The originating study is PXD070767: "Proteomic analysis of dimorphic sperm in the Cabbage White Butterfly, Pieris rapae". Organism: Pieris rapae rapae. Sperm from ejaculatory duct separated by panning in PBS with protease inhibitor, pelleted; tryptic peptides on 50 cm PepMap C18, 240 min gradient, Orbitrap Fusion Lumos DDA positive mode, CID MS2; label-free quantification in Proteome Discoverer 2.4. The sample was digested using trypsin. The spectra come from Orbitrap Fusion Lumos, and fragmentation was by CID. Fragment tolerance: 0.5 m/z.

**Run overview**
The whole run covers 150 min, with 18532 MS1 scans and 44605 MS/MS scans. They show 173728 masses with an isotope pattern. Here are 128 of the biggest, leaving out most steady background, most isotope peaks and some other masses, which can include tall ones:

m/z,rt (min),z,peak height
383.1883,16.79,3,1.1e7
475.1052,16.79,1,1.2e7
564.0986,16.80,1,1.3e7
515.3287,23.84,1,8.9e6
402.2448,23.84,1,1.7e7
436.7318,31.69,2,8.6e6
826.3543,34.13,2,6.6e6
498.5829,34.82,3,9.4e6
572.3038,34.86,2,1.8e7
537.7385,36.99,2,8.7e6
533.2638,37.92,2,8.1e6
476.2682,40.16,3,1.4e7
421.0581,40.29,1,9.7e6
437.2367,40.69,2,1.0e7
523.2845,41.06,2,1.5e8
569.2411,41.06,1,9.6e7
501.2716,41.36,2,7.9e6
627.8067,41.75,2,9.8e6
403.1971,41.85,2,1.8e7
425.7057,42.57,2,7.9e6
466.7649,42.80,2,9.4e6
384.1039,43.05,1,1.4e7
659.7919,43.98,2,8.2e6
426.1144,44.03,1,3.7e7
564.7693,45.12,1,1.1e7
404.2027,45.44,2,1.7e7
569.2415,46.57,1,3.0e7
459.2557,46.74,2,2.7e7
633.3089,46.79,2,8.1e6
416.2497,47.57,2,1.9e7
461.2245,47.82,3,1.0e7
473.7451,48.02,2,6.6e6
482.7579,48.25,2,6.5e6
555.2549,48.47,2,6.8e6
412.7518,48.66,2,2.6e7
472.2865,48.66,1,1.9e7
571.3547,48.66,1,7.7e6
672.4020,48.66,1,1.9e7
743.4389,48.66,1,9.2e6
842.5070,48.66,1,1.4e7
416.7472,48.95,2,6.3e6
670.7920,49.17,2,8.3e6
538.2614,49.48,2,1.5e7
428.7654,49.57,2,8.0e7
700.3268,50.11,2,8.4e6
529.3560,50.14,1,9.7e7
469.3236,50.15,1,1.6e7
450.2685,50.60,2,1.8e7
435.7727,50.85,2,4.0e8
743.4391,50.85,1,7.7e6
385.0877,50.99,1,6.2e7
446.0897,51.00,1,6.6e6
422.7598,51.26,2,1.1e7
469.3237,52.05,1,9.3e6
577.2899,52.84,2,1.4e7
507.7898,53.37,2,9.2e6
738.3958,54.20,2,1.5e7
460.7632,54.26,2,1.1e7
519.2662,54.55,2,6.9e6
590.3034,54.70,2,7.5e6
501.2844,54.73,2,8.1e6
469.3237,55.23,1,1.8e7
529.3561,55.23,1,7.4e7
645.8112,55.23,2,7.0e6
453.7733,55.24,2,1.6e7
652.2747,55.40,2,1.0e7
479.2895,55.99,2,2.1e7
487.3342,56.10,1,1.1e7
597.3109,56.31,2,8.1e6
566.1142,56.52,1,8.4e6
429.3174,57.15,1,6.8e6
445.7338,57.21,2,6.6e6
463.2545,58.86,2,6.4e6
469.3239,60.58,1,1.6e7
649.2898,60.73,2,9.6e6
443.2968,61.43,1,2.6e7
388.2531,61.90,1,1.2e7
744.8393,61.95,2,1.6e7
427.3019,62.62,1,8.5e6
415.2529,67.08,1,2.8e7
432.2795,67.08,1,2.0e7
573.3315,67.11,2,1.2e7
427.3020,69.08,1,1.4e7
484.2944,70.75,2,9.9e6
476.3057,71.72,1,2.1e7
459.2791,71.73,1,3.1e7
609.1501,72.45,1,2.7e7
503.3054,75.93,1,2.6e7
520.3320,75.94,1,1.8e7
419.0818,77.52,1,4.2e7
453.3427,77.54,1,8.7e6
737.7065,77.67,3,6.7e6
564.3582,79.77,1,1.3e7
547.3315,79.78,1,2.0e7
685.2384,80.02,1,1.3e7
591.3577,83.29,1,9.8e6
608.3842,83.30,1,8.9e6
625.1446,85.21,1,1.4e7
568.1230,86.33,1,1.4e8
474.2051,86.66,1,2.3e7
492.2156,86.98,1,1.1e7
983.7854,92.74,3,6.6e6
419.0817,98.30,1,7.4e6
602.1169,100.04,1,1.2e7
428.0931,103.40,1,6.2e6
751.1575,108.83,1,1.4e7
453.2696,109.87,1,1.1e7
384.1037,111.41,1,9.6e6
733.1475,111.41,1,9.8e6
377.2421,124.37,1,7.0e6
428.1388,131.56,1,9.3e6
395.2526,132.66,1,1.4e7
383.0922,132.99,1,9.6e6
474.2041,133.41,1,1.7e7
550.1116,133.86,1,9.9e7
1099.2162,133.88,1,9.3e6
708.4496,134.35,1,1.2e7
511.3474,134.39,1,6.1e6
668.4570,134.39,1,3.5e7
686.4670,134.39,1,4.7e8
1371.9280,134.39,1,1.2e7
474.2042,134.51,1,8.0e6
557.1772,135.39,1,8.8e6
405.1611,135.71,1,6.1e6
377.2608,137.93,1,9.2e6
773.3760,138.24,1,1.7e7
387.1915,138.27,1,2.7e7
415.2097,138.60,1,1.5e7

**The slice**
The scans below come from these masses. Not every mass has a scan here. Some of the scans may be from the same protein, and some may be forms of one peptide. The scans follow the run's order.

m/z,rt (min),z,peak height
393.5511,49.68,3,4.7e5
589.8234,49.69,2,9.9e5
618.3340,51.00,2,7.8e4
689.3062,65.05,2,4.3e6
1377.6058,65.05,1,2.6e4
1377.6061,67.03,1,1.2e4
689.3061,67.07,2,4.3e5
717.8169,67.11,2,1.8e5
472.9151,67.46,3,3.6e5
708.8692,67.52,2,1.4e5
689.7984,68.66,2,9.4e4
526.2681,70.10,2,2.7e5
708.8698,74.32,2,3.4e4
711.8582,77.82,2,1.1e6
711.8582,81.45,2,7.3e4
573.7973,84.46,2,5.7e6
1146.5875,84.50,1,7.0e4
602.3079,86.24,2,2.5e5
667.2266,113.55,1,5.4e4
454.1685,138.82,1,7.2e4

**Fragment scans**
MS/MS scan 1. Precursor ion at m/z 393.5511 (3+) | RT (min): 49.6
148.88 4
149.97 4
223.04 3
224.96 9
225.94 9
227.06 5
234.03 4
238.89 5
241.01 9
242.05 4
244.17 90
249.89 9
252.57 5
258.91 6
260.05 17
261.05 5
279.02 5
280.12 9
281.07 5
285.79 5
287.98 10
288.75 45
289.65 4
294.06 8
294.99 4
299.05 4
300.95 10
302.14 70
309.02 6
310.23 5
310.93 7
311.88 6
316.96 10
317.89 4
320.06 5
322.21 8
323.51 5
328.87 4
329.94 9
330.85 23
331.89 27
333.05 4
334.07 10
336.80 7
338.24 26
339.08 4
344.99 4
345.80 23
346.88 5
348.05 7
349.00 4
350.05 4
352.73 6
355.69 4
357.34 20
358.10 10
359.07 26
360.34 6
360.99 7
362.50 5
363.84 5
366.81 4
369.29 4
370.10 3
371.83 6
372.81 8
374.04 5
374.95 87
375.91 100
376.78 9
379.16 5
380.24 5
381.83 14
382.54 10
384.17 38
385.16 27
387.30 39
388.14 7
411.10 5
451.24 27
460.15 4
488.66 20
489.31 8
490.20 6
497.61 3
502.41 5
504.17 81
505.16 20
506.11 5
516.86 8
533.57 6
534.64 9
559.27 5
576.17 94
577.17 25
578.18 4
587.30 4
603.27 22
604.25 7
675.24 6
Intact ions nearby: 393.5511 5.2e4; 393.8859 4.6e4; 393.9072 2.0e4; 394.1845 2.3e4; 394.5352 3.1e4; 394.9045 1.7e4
What it could be:
  KDLFVSNDLK - 99%
From: Uncharacterized protein (A0A220K8M7, Pieris rapae)
Fragment matches: 260.05 is y2 +LK, 374.95 is y3 +D, 489.31 is y4 +N, 576.17 is y5 +S, 288.75 is y5++, 675.24 is y6 +V, 338.24 is y6++, 244.17 is b2 +KD, 504.17 is b4 +LF, 603.27 is b5 +V, 302.14 is b5++, 345.80 is b6++ +S, 451.24 is b8-H2O++, 516.86 is b9++ or y9-H2O++, 505.16 is b4 isotope, 577.17 is y5 isotope, 604.25 is b5 isotope

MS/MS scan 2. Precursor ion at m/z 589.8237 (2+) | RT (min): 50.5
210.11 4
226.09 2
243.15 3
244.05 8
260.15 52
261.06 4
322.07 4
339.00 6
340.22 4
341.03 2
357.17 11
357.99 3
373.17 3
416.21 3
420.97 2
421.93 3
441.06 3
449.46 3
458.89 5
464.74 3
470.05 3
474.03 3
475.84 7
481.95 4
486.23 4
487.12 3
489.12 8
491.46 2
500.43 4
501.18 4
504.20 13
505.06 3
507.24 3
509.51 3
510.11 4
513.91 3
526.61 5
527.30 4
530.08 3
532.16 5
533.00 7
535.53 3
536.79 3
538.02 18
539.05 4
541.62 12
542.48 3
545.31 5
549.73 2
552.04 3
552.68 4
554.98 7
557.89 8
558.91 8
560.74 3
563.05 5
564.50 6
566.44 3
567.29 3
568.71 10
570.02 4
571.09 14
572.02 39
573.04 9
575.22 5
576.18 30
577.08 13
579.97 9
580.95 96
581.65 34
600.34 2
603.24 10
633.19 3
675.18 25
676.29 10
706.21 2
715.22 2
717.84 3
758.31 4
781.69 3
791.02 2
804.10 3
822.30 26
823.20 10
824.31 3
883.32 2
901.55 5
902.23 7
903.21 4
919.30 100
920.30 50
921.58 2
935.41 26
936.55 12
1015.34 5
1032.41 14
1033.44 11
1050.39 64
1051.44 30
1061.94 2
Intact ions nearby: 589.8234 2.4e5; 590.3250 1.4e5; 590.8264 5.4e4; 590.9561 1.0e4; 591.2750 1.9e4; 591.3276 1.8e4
The same neutral mass as scan 1, at another charge. The peaks in common include that scan's b2, b4, b5, y2, y4, y5 and y6.
What it could be:
  KDLFVSNDLK - 99%
From: Uncharacterized protein (A0A220K8M7, Pieris rapae)
Fragment matches: 260.15 is y2 +LK, 489.12 is y4 +ND, 576.18 is y5 +S, 675.18 is y6 +V, 822.30 is y7 +F, 935.41 is y8 +L, 1050.39 is y9 +D, 244.05 is b2 +KD, 357.17 is b3 +L, 504.20 is b4 +F, 603.24 is b5 +V, 919.30 is b8 +SND, 1032.41 is b9 +L, 226.09 is b2-H2O, 339.00 is b3-H2O, 486.23 is b4-H2O, 580.95 is p-H2O++, 581.65 is p-NH3++, 357.99 is b3 isotope, 505.06 is b4 isotope, 577.08 is y5 isotope, 676.29 is y6 isotope, 823.20 is y7 isotope, 920.30 is b8 isotope, 936.55 is y8 isotope, 1051.44 is y9 isotope

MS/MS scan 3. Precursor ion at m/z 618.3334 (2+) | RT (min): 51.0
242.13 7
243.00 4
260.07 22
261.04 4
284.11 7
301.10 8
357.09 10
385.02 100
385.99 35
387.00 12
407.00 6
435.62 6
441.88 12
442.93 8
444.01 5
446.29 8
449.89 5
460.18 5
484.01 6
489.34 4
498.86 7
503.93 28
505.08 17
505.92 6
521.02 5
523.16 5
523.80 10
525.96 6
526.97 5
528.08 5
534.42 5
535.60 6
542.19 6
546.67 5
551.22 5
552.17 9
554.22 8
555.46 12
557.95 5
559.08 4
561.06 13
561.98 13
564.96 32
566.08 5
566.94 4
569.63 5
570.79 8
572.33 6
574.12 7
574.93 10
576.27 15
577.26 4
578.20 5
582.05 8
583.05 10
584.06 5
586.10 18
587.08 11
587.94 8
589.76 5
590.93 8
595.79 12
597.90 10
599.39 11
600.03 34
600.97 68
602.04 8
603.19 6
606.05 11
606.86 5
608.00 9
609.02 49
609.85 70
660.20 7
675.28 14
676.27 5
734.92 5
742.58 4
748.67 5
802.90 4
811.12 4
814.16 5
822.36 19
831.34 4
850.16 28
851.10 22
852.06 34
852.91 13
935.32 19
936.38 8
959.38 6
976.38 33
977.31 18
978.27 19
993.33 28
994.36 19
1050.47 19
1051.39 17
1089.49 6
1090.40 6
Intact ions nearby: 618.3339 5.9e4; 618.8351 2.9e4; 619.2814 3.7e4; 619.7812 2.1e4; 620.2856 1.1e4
Relative to scan 2, this peptide measures about 57.02 Da heavier. Shared peaks include that scan's y2, y5, y6, y7, y8 and y9. Moved by the same mass: scan 2's b2 to 301.10, b5 to 660.20, b8 to 976.38, b9 to 1089.49.
What it could be:
  [Carbamidomethyl]-KDLFVSNDLK - 90%
From: Uncharacterized protein (A0A220K8M7, Pieris rapae)
Fragment matches: 260.07 is y2 +LK, 576.27 is y5 +SND, 675.28 is y6 +V, 822.36 is y7 +F, 935.32 is y8 +L, 1050.47 is y9 +D, 301.10 is b2 +[Carbamidomethyl]-KD, 660.20 is b5 +LFV, 976.38 is b8 +SND, 1089.49 is b9 +L, 242.13 is y2-H2O, 357.09 is y3-H2O, 284.11 is b2-NH3, 959.38 is b8-NH3, 609.02 is p-H2O++, 577.26 is y5 isotope, 676.27 is y6 isotope, 936.38 is y8 isotope, 977.31 is b8 isotope

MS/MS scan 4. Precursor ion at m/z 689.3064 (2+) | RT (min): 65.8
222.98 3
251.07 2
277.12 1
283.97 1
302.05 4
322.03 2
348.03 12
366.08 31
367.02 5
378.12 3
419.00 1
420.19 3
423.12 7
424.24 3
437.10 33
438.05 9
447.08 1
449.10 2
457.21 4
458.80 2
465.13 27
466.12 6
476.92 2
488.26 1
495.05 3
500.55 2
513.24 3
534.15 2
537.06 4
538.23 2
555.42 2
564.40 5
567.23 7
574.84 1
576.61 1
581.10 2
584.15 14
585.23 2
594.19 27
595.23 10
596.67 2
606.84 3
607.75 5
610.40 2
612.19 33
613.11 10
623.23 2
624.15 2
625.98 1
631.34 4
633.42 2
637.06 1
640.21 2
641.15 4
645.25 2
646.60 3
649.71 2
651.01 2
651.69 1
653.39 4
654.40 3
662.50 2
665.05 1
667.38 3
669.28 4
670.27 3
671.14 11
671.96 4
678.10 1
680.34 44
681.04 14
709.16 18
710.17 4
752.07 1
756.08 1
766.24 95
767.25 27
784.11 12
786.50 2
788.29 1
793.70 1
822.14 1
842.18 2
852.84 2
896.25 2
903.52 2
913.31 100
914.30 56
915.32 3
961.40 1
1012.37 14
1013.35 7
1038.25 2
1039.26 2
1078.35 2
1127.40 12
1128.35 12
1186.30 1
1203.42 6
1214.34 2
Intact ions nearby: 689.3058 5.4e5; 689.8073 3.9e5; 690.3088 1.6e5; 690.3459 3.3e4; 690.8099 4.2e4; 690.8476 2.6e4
What it could be:
  YSDVFGDGNTFR - 99%
From: Uncharacterized protein (A0A220K8M7, Pieris rapae)
Fragment matches: 322.03 is y2 +FR, 423.12 is y3 +T, 537.06 is y4 +N, 709.16 is y6 +DG, 766.24 is y7 +G, 913.31 is y8 +F, 457.21 is y8++, 1012.37 is y9 +V, 1127.40 is y10 +D, 607.75 is y11++ +S, 251.07 is b2 +YS, 366.08 is b3 +D, 465.13 is b4 +V, 612.19 is b5 +F, 669.28 is b6 +G, 784.11 is b7 +D, 1203.42 is b11, 348.03 is b3-H2O, 1038.25 is b10-H2O, 222.98 is a2, 437.10 is a4, 584.15 is a5, 641.15 is a6, 594.19 is y5 or b5-H2O, 680.34 is p-H2O++, 681.04 is p-NH3++, 367.02 is b3 isotope, 466.12 is b4 isotope, 538.23 is y4 isotope, 613.11 is b5 isotope, 710.17 is y6 isotope, 767.25 is y7 isotope, 914.30 is y8 isotope, 1013.35 is y9 isotope

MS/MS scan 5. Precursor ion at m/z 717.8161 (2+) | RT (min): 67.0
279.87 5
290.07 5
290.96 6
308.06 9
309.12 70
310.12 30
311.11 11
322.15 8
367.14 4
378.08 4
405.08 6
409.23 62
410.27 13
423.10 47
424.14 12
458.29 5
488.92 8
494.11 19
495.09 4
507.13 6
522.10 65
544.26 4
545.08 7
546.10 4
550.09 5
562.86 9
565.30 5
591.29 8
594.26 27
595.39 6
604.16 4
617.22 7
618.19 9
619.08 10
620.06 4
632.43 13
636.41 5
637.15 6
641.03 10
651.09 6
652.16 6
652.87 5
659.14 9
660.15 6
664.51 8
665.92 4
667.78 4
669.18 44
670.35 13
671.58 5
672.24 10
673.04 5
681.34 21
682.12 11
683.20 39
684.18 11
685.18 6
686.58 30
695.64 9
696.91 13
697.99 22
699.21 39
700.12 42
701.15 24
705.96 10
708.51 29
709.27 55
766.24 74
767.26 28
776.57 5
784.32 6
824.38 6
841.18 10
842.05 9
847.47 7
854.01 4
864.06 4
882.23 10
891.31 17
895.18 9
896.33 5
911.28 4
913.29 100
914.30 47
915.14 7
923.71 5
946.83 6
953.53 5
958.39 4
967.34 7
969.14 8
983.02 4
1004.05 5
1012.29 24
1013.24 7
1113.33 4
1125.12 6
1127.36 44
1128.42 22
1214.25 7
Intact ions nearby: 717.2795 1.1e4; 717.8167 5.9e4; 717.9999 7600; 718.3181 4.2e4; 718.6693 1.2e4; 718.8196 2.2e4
Relative to scan 4, the neutral mass is about 57.02 Da heavier. The peaks in common include that scan's y2, y3, y6, y7, y8 and y10. Shifted by that mass: that scan's b2 to 308.06, b4 to 522.10, b5 to 669.18, b7 to 841.18, y4 to 594.26 (y5 here).
What it could be:
  [Carbamidomethyl]-YSDVFGDGNTFR - 65%
From: Uncharacterized protein (A0A220K8M7, Pieris rapae), if the peptide is right
Fragment matches: 322.15 is y2 +FR, 423.10 is y3 +T, 594.26 is y5 +GN, 709.27 is y6 +D, 766.24 is y7 +G, 913.29 is y8 +F, 1127.36 is y10 +DV, 308.06 is b2 +[Carbamidomethyl]-YS, 522.10 is b4 +DV, 669.18 is b5 +F, 841.18 is b7 +GD, 1113.33 is b10 +GNT, 290.07 is b2-H2O, 651.09 is b5-H2O, 494.11 is a4, 1012.29 is b9 or y9, 424.14 is y3 isotope, 595.39 is y5 isotope, 670.35 is b5 isotope, 767.26 is y7 isotope, 914.30 is y8 isotope, 1128.42 is y10 isotope

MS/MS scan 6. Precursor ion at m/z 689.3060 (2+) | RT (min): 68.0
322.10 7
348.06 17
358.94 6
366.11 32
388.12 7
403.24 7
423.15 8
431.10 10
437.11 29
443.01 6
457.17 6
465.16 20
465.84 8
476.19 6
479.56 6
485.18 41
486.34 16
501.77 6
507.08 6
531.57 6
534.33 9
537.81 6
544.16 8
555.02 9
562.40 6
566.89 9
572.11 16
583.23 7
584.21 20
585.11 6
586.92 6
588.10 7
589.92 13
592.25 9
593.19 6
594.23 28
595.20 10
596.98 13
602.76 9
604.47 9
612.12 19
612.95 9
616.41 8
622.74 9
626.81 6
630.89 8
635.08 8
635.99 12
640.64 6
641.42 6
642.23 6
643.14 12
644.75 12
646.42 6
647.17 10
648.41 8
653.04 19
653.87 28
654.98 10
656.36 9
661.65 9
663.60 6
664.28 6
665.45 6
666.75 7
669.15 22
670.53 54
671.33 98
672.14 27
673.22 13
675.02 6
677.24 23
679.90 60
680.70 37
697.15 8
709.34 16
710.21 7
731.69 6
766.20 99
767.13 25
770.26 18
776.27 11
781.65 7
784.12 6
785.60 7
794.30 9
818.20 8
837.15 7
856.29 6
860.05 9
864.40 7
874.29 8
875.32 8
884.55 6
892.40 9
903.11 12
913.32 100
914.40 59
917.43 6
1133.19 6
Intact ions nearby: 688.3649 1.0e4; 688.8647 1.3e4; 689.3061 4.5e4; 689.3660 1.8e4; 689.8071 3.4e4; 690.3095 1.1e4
The same precursor as scan 4, but 2 min later. Recurring here: that scan's b5, b6, b7, y2, y3, y6, y7 and y8.
What it could be:
  YSDVFGDGNTFR - 99%
From: Uncharacterized protein (A0A220K8M7, Pieris rapae)
Fragment matches: 322.10 is y2 +FR, 423.15 is y3 +T, 709.34 is y6 +DGN, 766.20 is y7 +G, 913.32 is y8 +F, 366.11 is b3 +YSD, 465.16 is b4 +V, 612.12 is b5 +F, 669.15 is b6 +G, 784.12 is b7 +D, 348.06 is b3-H2O, 437.11 is a4, 584.21 is a5, 594.23 is y5 or b5-H2O, 679.90 is p-H2O++, 612.95 is b5 isotope, 710.21 is y6 isotope, 767.13 is y7 isotope, 914.40 is y8 isotope

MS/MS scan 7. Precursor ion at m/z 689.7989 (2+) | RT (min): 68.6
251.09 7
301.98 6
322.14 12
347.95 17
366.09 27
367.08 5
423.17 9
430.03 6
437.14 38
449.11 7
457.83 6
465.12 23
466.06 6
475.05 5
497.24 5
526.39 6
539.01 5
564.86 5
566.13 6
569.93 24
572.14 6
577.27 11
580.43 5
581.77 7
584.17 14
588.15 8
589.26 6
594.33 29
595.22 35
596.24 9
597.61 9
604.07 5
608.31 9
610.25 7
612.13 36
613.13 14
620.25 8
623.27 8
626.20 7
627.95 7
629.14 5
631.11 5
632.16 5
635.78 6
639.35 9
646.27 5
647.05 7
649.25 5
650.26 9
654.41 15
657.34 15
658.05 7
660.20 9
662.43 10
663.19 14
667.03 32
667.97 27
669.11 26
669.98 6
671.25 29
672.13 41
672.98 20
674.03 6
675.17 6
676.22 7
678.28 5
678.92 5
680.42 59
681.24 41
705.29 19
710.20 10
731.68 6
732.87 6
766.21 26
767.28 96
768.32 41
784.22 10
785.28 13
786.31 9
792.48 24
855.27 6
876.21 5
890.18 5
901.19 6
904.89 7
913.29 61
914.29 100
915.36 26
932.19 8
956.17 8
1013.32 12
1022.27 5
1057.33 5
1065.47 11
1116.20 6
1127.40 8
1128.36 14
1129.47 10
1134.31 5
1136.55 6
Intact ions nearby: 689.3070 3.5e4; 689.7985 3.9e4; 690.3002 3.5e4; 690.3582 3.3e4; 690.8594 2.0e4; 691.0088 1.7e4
Against scan 4, this peptide measures about 0.98 Da heavier. Recurring here: that scan's b2, b3, b4, b5, b7, y2 and y3.
What it could be:
  YSDVFGDGN[Deamidated]TFR - 90%
From: Uncharacterized protein (A0A220K8M7, Pieris rapae)
Fragment matches: 322.14 is y2 +FR, 423.17 is y3 +T, 595.22 is y5 +GN[Deamidated], 710.20 is y6 +D, 767.28 is y7 +G, 914.29 is y8 +F, 1013.32 is y9 +V, 1128.36 is y10 +D, 608.31 is y11++ +S, 251.09 is b2 +YS, 366.09 is b3 +D, 465.12 is b4 +V, 612.13 is b5 +F, 784.22 is b7 +GD, 1057.33 is b10 +GN[Deamidated]T, 347.95 is b3-H2O, 766.21 is b7-H2O, 437.14 is a4, 584.17 is a5, 680.42 is p-H2O++, 367.08 is b3 isotope, 466.06 is b4 isotope, 596.24 is y5 isotope, 613.13 is b5 isotope, 768.32 is y7 isotope, 915.36 is y8 isotope, 1129.47 is y10 isotope

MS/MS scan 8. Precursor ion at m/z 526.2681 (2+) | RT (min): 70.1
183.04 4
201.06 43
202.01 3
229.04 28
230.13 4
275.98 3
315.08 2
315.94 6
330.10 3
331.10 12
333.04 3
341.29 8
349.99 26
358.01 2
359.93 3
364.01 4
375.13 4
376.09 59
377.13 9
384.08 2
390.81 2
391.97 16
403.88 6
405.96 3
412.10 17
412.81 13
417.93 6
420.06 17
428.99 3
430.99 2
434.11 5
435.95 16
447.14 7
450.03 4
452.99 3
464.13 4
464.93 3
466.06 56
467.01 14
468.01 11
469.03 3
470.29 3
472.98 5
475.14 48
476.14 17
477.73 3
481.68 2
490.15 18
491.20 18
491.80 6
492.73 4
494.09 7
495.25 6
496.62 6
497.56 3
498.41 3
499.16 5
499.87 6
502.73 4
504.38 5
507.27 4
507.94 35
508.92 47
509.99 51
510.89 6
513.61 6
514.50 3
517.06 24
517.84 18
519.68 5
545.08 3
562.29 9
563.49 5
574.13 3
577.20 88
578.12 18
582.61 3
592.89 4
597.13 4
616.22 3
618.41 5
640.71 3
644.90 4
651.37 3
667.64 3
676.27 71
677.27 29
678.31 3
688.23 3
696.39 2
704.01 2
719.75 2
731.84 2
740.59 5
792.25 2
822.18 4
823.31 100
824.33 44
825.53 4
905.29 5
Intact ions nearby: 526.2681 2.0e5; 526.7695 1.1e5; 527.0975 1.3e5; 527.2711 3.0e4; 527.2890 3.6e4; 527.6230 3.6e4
What it could be:
  DLFVSN[Deamidated]DLK - 99%
From: Uncharacterized protein (A0A220K8M7, Pieris rapae)
Fragment matches: 375.13 is y3 +DLK, 490.15 is y4 +N[Deamidated], 577.20 is y5 +S, 676.27 is y6 +V, 823.31 is y7 +F, 412.10 is y7++, 229.04 is b2 +DL, 376.09 is b3 +F, 475.14 is b4 +V, 562.29 is b5 +S, 677.27 is b6 +N[Deamidated], 792.25 is b7 +D, 905.29 is b8 +L, 201.06 is a2, 517.06 is p-H2O++, 377.13 is b3 isotope, 476.14 is b4 isotope, 578.12 is y5 isotope, 678.31 is b6 isotope, 824.33 is y7 isotope

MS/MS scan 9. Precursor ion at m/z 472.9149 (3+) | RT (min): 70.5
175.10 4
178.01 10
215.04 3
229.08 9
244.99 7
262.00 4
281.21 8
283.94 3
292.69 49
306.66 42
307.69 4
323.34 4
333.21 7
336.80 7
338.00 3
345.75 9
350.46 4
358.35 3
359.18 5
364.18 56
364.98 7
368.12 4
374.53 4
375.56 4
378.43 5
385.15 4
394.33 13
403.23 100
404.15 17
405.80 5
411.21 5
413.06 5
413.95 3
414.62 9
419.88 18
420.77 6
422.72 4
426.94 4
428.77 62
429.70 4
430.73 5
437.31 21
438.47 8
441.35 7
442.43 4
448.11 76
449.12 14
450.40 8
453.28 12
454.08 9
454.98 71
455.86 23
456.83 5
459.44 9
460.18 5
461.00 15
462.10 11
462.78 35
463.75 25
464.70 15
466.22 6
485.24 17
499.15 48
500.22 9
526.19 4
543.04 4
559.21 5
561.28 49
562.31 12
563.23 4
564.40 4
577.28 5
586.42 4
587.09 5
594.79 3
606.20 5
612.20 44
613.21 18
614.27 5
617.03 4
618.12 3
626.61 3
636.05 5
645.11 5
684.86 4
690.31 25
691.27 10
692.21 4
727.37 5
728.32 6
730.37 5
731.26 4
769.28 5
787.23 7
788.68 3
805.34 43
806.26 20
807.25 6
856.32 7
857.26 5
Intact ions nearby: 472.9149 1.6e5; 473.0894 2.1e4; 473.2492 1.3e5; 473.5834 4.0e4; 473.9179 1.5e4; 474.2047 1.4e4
What it could be:
  NRDLLDEIDSVK - 99%
From: Uncharacterized protein (A0A220K8M7, Pieris rapae)
Fragment matches: 333.21 is y3 +SVK, 448.11 is y4 +D, 561.28 is y5 +I, 281.21 is y5++, 690.31 is y6 +E, 345.75 is y6++, 805.34 is y7 +D, 403.23 is y7++, 499.15 is b4, 612.20 is b5 +L, 306.66 is b5++, 727.37 is b6 +D, 364.18 is b6++, 856.32 is b7 +E, 428.77 is b7++, 485.24 is b8++ +I, 229.08 is y2-NH3, 368.12 is b3-H2O, 419.88 is b7-H2O++, 449.12 is y4 isotope, 500.22 is b4 isotope, 562.31 is y5 isotope, 613.21 is b5 isotope, 691.27 is y6 isotope, 806.26 is y7 isotope

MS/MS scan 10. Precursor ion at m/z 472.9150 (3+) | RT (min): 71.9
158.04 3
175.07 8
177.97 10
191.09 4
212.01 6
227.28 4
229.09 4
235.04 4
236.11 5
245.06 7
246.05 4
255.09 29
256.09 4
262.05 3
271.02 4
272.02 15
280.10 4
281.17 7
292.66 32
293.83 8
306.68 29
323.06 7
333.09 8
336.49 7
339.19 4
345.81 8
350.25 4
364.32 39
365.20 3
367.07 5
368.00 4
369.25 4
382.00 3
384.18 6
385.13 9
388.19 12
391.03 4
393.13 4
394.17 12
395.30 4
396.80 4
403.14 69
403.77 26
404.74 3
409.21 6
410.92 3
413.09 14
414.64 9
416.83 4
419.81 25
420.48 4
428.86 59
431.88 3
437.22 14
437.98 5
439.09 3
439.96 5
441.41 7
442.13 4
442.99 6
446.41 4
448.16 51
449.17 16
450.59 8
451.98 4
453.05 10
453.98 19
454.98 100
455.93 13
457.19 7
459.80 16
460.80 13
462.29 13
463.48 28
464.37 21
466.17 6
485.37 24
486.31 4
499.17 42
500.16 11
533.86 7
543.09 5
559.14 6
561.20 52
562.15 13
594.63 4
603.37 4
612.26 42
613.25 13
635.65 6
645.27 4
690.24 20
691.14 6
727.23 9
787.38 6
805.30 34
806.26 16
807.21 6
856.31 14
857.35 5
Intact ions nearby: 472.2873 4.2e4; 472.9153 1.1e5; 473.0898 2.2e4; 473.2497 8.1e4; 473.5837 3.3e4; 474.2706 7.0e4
Same precursor as scan 9. The peaks in common include that scan's b7++, b8++, y3, y4, y5, y6, y7 and y7++.
What it could be:
  NRDLLDEIDSVK - 99%
From: Uncharacterized protein (A0A220K8M7, Pieris rapae)
Fragment matches: 333.09 is y3 +SVK, 448.16 is y4 +D, 561.20 is y5 +I, 690.24 is y6 +E, 805.30 is y7 +D, 403.14 is y7++, 459.80 is y8++ +L, 271.02 is b2 +NR, 499.17 is b4 +DL, 612.26 is b5 +L, 306.68 is b5++, 727.23 is b6 +D, 364.32 is b6++, 856.31 is b7 +E, 428.86 is b7++, 485.37 is b8++ +I, 229.09 is y2-NH3, 394.17 is y7-H2O++, 419.81 is b7-H2O++, 449.17 is y4 isotope, 500.16 is b4 isotope, 562.15 is y5 isotope, 613.25 is b5 isotope, 691.14 is y6 isotope, 806.26 is y7 isotope, 857.35 is b7 isotope

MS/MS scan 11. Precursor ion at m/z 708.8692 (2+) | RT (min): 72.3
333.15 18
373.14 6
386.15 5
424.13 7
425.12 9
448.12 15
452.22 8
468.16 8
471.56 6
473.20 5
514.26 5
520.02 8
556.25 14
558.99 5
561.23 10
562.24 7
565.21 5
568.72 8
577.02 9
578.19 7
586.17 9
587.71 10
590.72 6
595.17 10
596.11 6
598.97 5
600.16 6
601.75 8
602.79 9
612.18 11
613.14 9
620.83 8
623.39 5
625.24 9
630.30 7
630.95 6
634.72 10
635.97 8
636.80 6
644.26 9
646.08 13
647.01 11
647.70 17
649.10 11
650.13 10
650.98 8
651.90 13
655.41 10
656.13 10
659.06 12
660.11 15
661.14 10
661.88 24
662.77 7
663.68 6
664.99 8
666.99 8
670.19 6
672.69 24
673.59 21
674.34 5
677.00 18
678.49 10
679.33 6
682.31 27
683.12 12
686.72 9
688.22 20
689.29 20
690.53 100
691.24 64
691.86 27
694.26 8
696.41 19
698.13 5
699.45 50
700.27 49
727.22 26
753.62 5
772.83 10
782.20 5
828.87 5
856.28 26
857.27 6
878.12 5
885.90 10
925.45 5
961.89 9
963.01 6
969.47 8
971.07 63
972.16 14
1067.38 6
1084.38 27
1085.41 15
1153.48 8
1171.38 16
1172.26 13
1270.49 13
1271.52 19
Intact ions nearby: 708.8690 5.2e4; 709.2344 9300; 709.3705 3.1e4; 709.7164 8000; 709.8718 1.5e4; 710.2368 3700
Same neutral mass as scan 10, in a different charge state and at about the same time. The peaks in common include that scan's b5, b6, b7, y3, y4 and y5.
What it could be:
  NRDLLDEIDSVK - 99%
From: Uncharacterized protein (A0A220K8M7, Pieris rapae)
Fragment matches: 333.15 is y3 +SVK, 448.12 is y4 +D, 561.23 is y5 +I, 651.90 is y11++, 386.15 is b3 +NRD, 612.18 is b5 +LL, 727.22 is b6 +D, 856.28 is b7 +E, 969.47 is b8 +I, 1084.38 is b9 +D, 1171.38 is b10 +S, 1270.49 is b11 +V, 595.17 is b5-NH3, 1067.38 is b9-NH3, 1153.48 is b10-H2O, 699.45 is p-H2O++, 857.27 is b7 isotope, 1085.41 is b9 isotope, 1172.26 is b10 isotope

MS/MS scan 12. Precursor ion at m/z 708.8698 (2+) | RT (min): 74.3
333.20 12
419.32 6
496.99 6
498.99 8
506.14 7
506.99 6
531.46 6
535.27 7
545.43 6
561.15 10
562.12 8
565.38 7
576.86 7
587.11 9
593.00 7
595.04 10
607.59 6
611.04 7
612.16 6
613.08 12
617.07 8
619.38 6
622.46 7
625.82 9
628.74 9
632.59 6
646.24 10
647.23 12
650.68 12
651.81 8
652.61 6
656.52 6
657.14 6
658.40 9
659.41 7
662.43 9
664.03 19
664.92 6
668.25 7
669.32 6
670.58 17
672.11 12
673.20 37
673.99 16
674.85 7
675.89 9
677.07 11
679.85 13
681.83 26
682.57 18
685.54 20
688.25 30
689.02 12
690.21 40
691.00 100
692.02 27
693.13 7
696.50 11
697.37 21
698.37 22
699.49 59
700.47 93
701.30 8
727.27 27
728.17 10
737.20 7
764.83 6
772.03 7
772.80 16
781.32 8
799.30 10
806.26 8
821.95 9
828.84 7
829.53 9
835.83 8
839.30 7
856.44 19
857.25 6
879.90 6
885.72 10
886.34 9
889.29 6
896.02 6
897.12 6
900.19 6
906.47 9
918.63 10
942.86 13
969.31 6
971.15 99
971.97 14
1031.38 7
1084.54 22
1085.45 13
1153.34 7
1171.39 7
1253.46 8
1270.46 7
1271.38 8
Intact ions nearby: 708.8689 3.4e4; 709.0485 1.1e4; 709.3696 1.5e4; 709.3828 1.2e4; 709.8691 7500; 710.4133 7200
Same precursor as scan 11, but 2 min later. The peaks in common include that scan's b6, b7, b9 and y3.
What it could be:
  NRDLLDEIDSVK - 99%
From: Uncharacterized protein (A0A220K8M7, Pieris rapae)
Fragment matches: 333.20 is y3 +SVK, 690.21 is y6 +EID, 727.27 is b6, 856.44 is b7 +E, 1084.54 is b9 +ID, 839.30 is b7-NH3, 699.49 is p-H2O++, 728.17 is b6 isotope, 857.25 is b7 isotope, 1085.45 is b9 isotope

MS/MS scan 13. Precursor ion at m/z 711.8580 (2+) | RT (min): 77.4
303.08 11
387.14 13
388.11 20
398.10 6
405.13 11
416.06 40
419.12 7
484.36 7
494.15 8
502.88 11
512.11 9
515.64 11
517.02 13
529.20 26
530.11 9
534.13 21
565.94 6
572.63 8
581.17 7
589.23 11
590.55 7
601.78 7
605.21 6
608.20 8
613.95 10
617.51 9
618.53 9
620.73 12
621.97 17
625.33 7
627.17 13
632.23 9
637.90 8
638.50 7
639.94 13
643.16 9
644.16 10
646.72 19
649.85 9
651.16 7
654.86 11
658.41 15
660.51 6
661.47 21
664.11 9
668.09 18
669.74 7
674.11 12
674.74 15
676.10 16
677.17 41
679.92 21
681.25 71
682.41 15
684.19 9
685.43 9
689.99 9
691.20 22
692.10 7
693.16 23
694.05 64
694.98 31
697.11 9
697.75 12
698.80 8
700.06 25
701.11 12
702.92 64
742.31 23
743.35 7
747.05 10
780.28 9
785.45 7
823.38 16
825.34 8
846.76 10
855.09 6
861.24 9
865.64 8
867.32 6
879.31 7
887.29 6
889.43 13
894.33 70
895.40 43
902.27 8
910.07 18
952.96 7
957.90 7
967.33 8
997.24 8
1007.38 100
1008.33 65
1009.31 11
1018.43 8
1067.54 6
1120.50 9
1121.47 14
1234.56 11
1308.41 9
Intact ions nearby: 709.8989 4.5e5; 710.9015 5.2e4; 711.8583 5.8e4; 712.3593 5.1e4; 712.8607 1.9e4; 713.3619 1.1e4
What it could be:
  TSNILNVFEEEK - 99%
From: Uncharacterized protein (A0A220K8M7, Pieris rapae)
Fragment matches: 405.13 is y3 +EEK, 534.13 is y4 +E, 681.25 is y5 +F, 780.28 is y6 +V, 894.33 is y7 +N, 1007.38 is y8 +L, 1120.50 is y9 +I, 1234.56 is y10 +N, 661.47 is y11++ +S, 303.08 is b3 +TSN, 416.06 is b4 +I, 529.20 is b5 +L, 643.16 is b6 +N, 742.31 is b7 +V, 889.43 is b8 +F, 1018.43 is b9 +E, 387.14 is y3-H2O, 398.10 is b4-H2O, 512.11 is b5-NH3, 625.33 is b6-H2O, 388.11 is a4 or y3-NH3, 702.92 is p-H2O++, 530.11 is b5 isotope, 682.41 is y5 isotope, 743.35 is b7 isotope, 895.40 is y7 isotope, 1008.33 is y8 isotope

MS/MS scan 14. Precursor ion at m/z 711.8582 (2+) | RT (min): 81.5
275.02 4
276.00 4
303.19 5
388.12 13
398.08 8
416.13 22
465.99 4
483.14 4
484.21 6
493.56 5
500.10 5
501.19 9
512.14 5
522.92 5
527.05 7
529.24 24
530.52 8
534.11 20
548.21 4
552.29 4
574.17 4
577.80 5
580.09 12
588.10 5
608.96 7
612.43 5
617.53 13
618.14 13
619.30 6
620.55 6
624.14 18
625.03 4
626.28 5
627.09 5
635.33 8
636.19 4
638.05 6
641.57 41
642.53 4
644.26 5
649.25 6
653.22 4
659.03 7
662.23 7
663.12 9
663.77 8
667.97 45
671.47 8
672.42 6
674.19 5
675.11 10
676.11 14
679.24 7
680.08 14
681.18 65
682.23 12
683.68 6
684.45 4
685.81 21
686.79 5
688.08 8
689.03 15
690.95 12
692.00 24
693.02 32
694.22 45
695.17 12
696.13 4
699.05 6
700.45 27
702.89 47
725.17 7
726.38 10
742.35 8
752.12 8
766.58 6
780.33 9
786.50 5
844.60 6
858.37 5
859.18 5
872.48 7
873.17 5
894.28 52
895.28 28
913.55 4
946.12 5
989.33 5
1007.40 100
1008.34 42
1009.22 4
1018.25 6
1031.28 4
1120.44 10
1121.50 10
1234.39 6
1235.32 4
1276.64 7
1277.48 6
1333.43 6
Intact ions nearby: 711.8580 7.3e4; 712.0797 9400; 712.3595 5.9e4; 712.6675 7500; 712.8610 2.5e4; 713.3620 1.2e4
Same precursor as scan 13, but 4 min later. Shared peaks include scan 13's b5, b7, y4, y5, y6, y7, y8 and y9.
What it could be:
  TSNILNVFEEEK - 99%
From: Uncharacterized protein (A0A220K8M7, Pieris rapae)
Fragment matches: 276.00 is y2 +EK, 534.11 is y4 +EE, 681.18 is y5 +F, 780.33 is y6 +V, 894.28 is y7 +N, 1007.40 is y8 +L, 1120.44 is y9 +I, 416.13 is b4, 529.24 is b5 +L, 742.35 is b7 +NV, 1276.64 is b11, 663.12 is y5-H2O, 989.33 is y8-H2O, 398.08 is b4-H2O, 512.14 is b5-NH3, 626.28 is b6-NH3, 275.02 is a3, 388.12 is a4, 501.19 is a5, 702.89 is p-H2O++, 682.23 is y5 isotope, 895.28 is y7 isotope, 1008.34 is y8 isotope, 1277.48 is b11 isotope

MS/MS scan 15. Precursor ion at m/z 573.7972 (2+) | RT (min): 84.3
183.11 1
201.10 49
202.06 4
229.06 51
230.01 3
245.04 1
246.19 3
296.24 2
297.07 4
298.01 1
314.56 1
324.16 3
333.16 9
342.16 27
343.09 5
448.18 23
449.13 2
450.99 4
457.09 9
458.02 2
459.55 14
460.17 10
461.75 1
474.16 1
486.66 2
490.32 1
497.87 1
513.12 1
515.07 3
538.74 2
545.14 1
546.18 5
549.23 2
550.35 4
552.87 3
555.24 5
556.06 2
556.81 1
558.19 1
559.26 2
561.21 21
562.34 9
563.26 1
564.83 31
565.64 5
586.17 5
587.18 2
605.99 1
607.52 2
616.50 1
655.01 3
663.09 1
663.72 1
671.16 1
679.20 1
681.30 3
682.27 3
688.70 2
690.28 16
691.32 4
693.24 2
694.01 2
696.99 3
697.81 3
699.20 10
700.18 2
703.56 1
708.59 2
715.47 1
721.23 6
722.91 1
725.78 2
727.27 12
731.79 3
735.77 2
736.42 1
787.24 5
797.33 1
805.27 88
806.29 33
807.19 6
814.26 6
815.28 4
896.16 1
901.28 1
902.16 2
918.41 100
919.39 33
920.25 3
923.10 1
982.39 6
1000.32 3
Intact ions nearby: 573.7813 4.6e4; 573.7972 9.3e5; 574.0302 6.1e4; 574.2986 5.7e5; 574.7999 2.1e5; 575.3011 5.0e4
Relative to scan 9, this peptide measures about 270.14 Da lighter. The peaks in common include that scan's y3, y4, y5, y6 and y7. Shifted by that mass: that scan's b4 to 229.06 (b2 here), b5 to 342.16 (b3 here), b6 to 457.09 (b4 here), b7 to 586.17 (b5 here).
What it could be:
  DLLDEIDSVK - 99%
From: Uncharacterized protein (A0A220K8M7, Pieris rapae)
Fragment matches: 246.19 is y2 +VK, 333.16 is y3 +S, 448.18 is y4 +D, 561.21 is y5 +I, 690.28 is y6 +E, 805.27 is y7 +D, 918.41 is y8 +L, 459.55 is y8++, 229.06 is b2 +DL, 342.16 is b3 +L, 457.09 is b4 +D, 586.17 is b5 +E, 699.20 is b6 +I, 814.26 is b7 +D, 1000.32 is b9 +SV, 787.24 is y7-H2O, 324.16 is b3-H2O, 681.30 is b6-H2O, 982.39 is b9-H2O, 201.10 is a2, 564.83 is p-H2O++, 449.13 is y4 isotope, 458.02 is b4 isotope, 562.34 is y5 isotope, 587.18 is b5 isotope, 691.32 is y6 isotope, 700.18 is b6 isotope, 806.29 is y7 isotope, 919.39 is y8 isotope

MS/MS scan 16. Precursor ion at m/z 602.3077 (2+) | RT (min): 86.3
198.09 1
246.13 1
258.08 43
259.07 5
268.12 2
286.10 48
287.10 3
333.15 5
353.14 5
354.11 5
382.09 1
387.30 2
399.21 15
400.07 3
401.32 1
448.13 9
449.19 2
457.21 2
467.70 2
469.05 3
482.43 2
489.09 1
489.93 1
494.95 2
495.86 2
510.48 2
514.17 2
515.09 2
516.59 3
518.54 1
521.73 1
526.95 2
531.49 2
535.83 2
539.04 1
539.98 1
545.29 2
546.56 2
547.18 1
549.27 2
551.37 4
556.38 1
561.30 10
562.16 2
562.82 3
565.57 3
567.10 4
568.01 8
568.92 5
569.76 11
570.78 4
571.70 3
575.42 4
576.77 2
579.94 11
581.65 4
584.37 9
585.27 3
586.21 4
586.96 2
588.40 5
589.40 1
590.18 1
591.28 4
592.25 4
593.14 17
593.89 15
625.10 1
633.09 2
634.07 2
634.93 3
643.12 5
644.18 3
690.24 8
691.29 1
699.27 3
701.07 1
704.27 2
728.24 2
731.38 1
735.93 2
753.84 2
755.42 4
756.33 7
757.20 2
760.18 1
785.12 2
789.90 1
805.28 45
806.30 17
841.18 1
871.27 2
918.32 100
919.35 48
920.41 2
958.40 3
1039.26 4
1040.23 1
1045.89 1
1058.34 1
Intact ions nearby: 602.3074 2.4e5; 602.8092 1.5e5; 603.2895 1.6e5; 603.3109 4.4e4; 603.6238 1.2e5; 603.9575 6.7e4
Compared with scan 15, the neutral mass is about 57.02 Da heavier. The peaks in common include that scan's y3, y4, y5, y6, y7 and y8. Shifted by that mass: scan 15's b2 to 286.10, b3 to 399.21, b4 to 514.17, b5 to 643.12, b6 to 756.33.
What it could be:
  [Carbamidomethyl]-DLLDEIDSVK - 65%
From: Uncharacterized protein (A0A220K8M7, Pieris rapae), if the peptide is right
Fragment matches: 333.15 is y3 +SVK, 448.13 is y4 +D, 561.30 is y5 +I, 690.24 is y6 +E, 805.28 is y7 +D, 918.32 is y8 +L, 286.10 is b2 +[Carbamidomethyl]-DL, 399.21 is b3 +L, 514.17 is b4 +D, 643.12 is b5 +E, 756.33 is b6 +I, 871.27 is b7 +D, 958.40 is b8 +S, 268.12 is b2-H2O, 258.08 is a2, 593.14 is p-H2O++, 400.07 is b3 isotope, 449.19 is y4 isotope, 562.16 is y5 isotope, 644.18 is b5 isotope, 691.29 is y6 isotope, 757.20 is b6 isotope, 806.30 is y7 isotope, 919.35 is y8 isotope

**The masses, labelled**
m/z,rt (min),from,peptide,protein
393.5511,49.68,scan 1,KDLFVSNDLK,Uncharacterized protein (A0A220K8M7)
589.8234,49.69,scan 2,KDLFVSNDLK,Uncharacterized protein (A0A220K8M7)
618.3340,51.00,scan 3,[Carbamidomethyl]-KDLFVSNDLK,Uncharacterized protein (A0A220K8M7)
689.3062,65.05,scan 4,YSDVFGDGNTFR,Uncharacterized protein (A0A220K8M7)
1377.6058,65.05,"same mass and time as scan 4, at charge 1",YSDVFGDGNTFR,Uncharacterized protein (A0A220K8M7)
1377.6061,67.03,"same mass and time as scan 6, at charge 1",YSDVFGDGNTFR,Uncharacterized protein (A0A220K8M7)
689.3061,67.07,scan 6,YSDVFGDGNTFR,Uncharacterized protein (A0A220K8M7)
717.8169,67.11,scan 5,[Carbamidomethyl]-YSDVFGDGNTFR (uncertain),"Uncharacterized protein (A0A220K8M7), if the peptide is right"
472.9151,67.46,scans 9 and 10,NRDLLDEIDSVK,Uncharacterized protein (A0A220K8M7)
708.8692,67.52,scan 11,NRDLLDEIDSVK,Uncharacterized protein (A0A220K8M7)
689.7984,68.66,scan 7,YSDVFGDGN[Deamidated]TFR,Uncharacterized protein (A0A220K8M7)
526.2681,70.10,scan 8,DLFVSN[Deamidated]DLK,Uncharacterized protein (A0A220K8M7)
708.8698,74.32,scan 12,NRDLLDEIDSVK,Uncharacterized protein (A0A220K8M7)
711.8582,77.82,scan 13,TSNILNVFEEEK,Uncharacterized protein (A0A220K8M7)
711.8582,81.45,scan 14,TSNILNVFEEEK,Uncharacterized protein (A0A220K8M7)
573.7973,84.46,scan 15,DLLDEIDSVK,Uncharacterized protein (A0A220K8M7)
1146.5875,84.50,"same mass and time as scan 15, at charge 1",DLLDEIDSVK,Uncharacterized protein (A0A220K8M7)
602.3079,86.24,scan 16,[Carbamidomethyl]-DLLDEIDSVK (uncertain),"Uncharacterized protein (A0A220K8M7), if the peptide is right"
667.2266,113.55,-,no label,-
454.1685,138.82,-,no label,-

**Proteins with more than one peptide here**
- Scans 1, 2, 3, 4, 6, 7, 8, 9, 10, 11, 12, 13, 14 and 15: 6 peptides of Uncharacterized protein (A0A220K8M7, Pieris rapae). These scans cover residues 64-87, 91-102 and 119-128 of its 247 residues. Scans 5 and 16 may belong here too.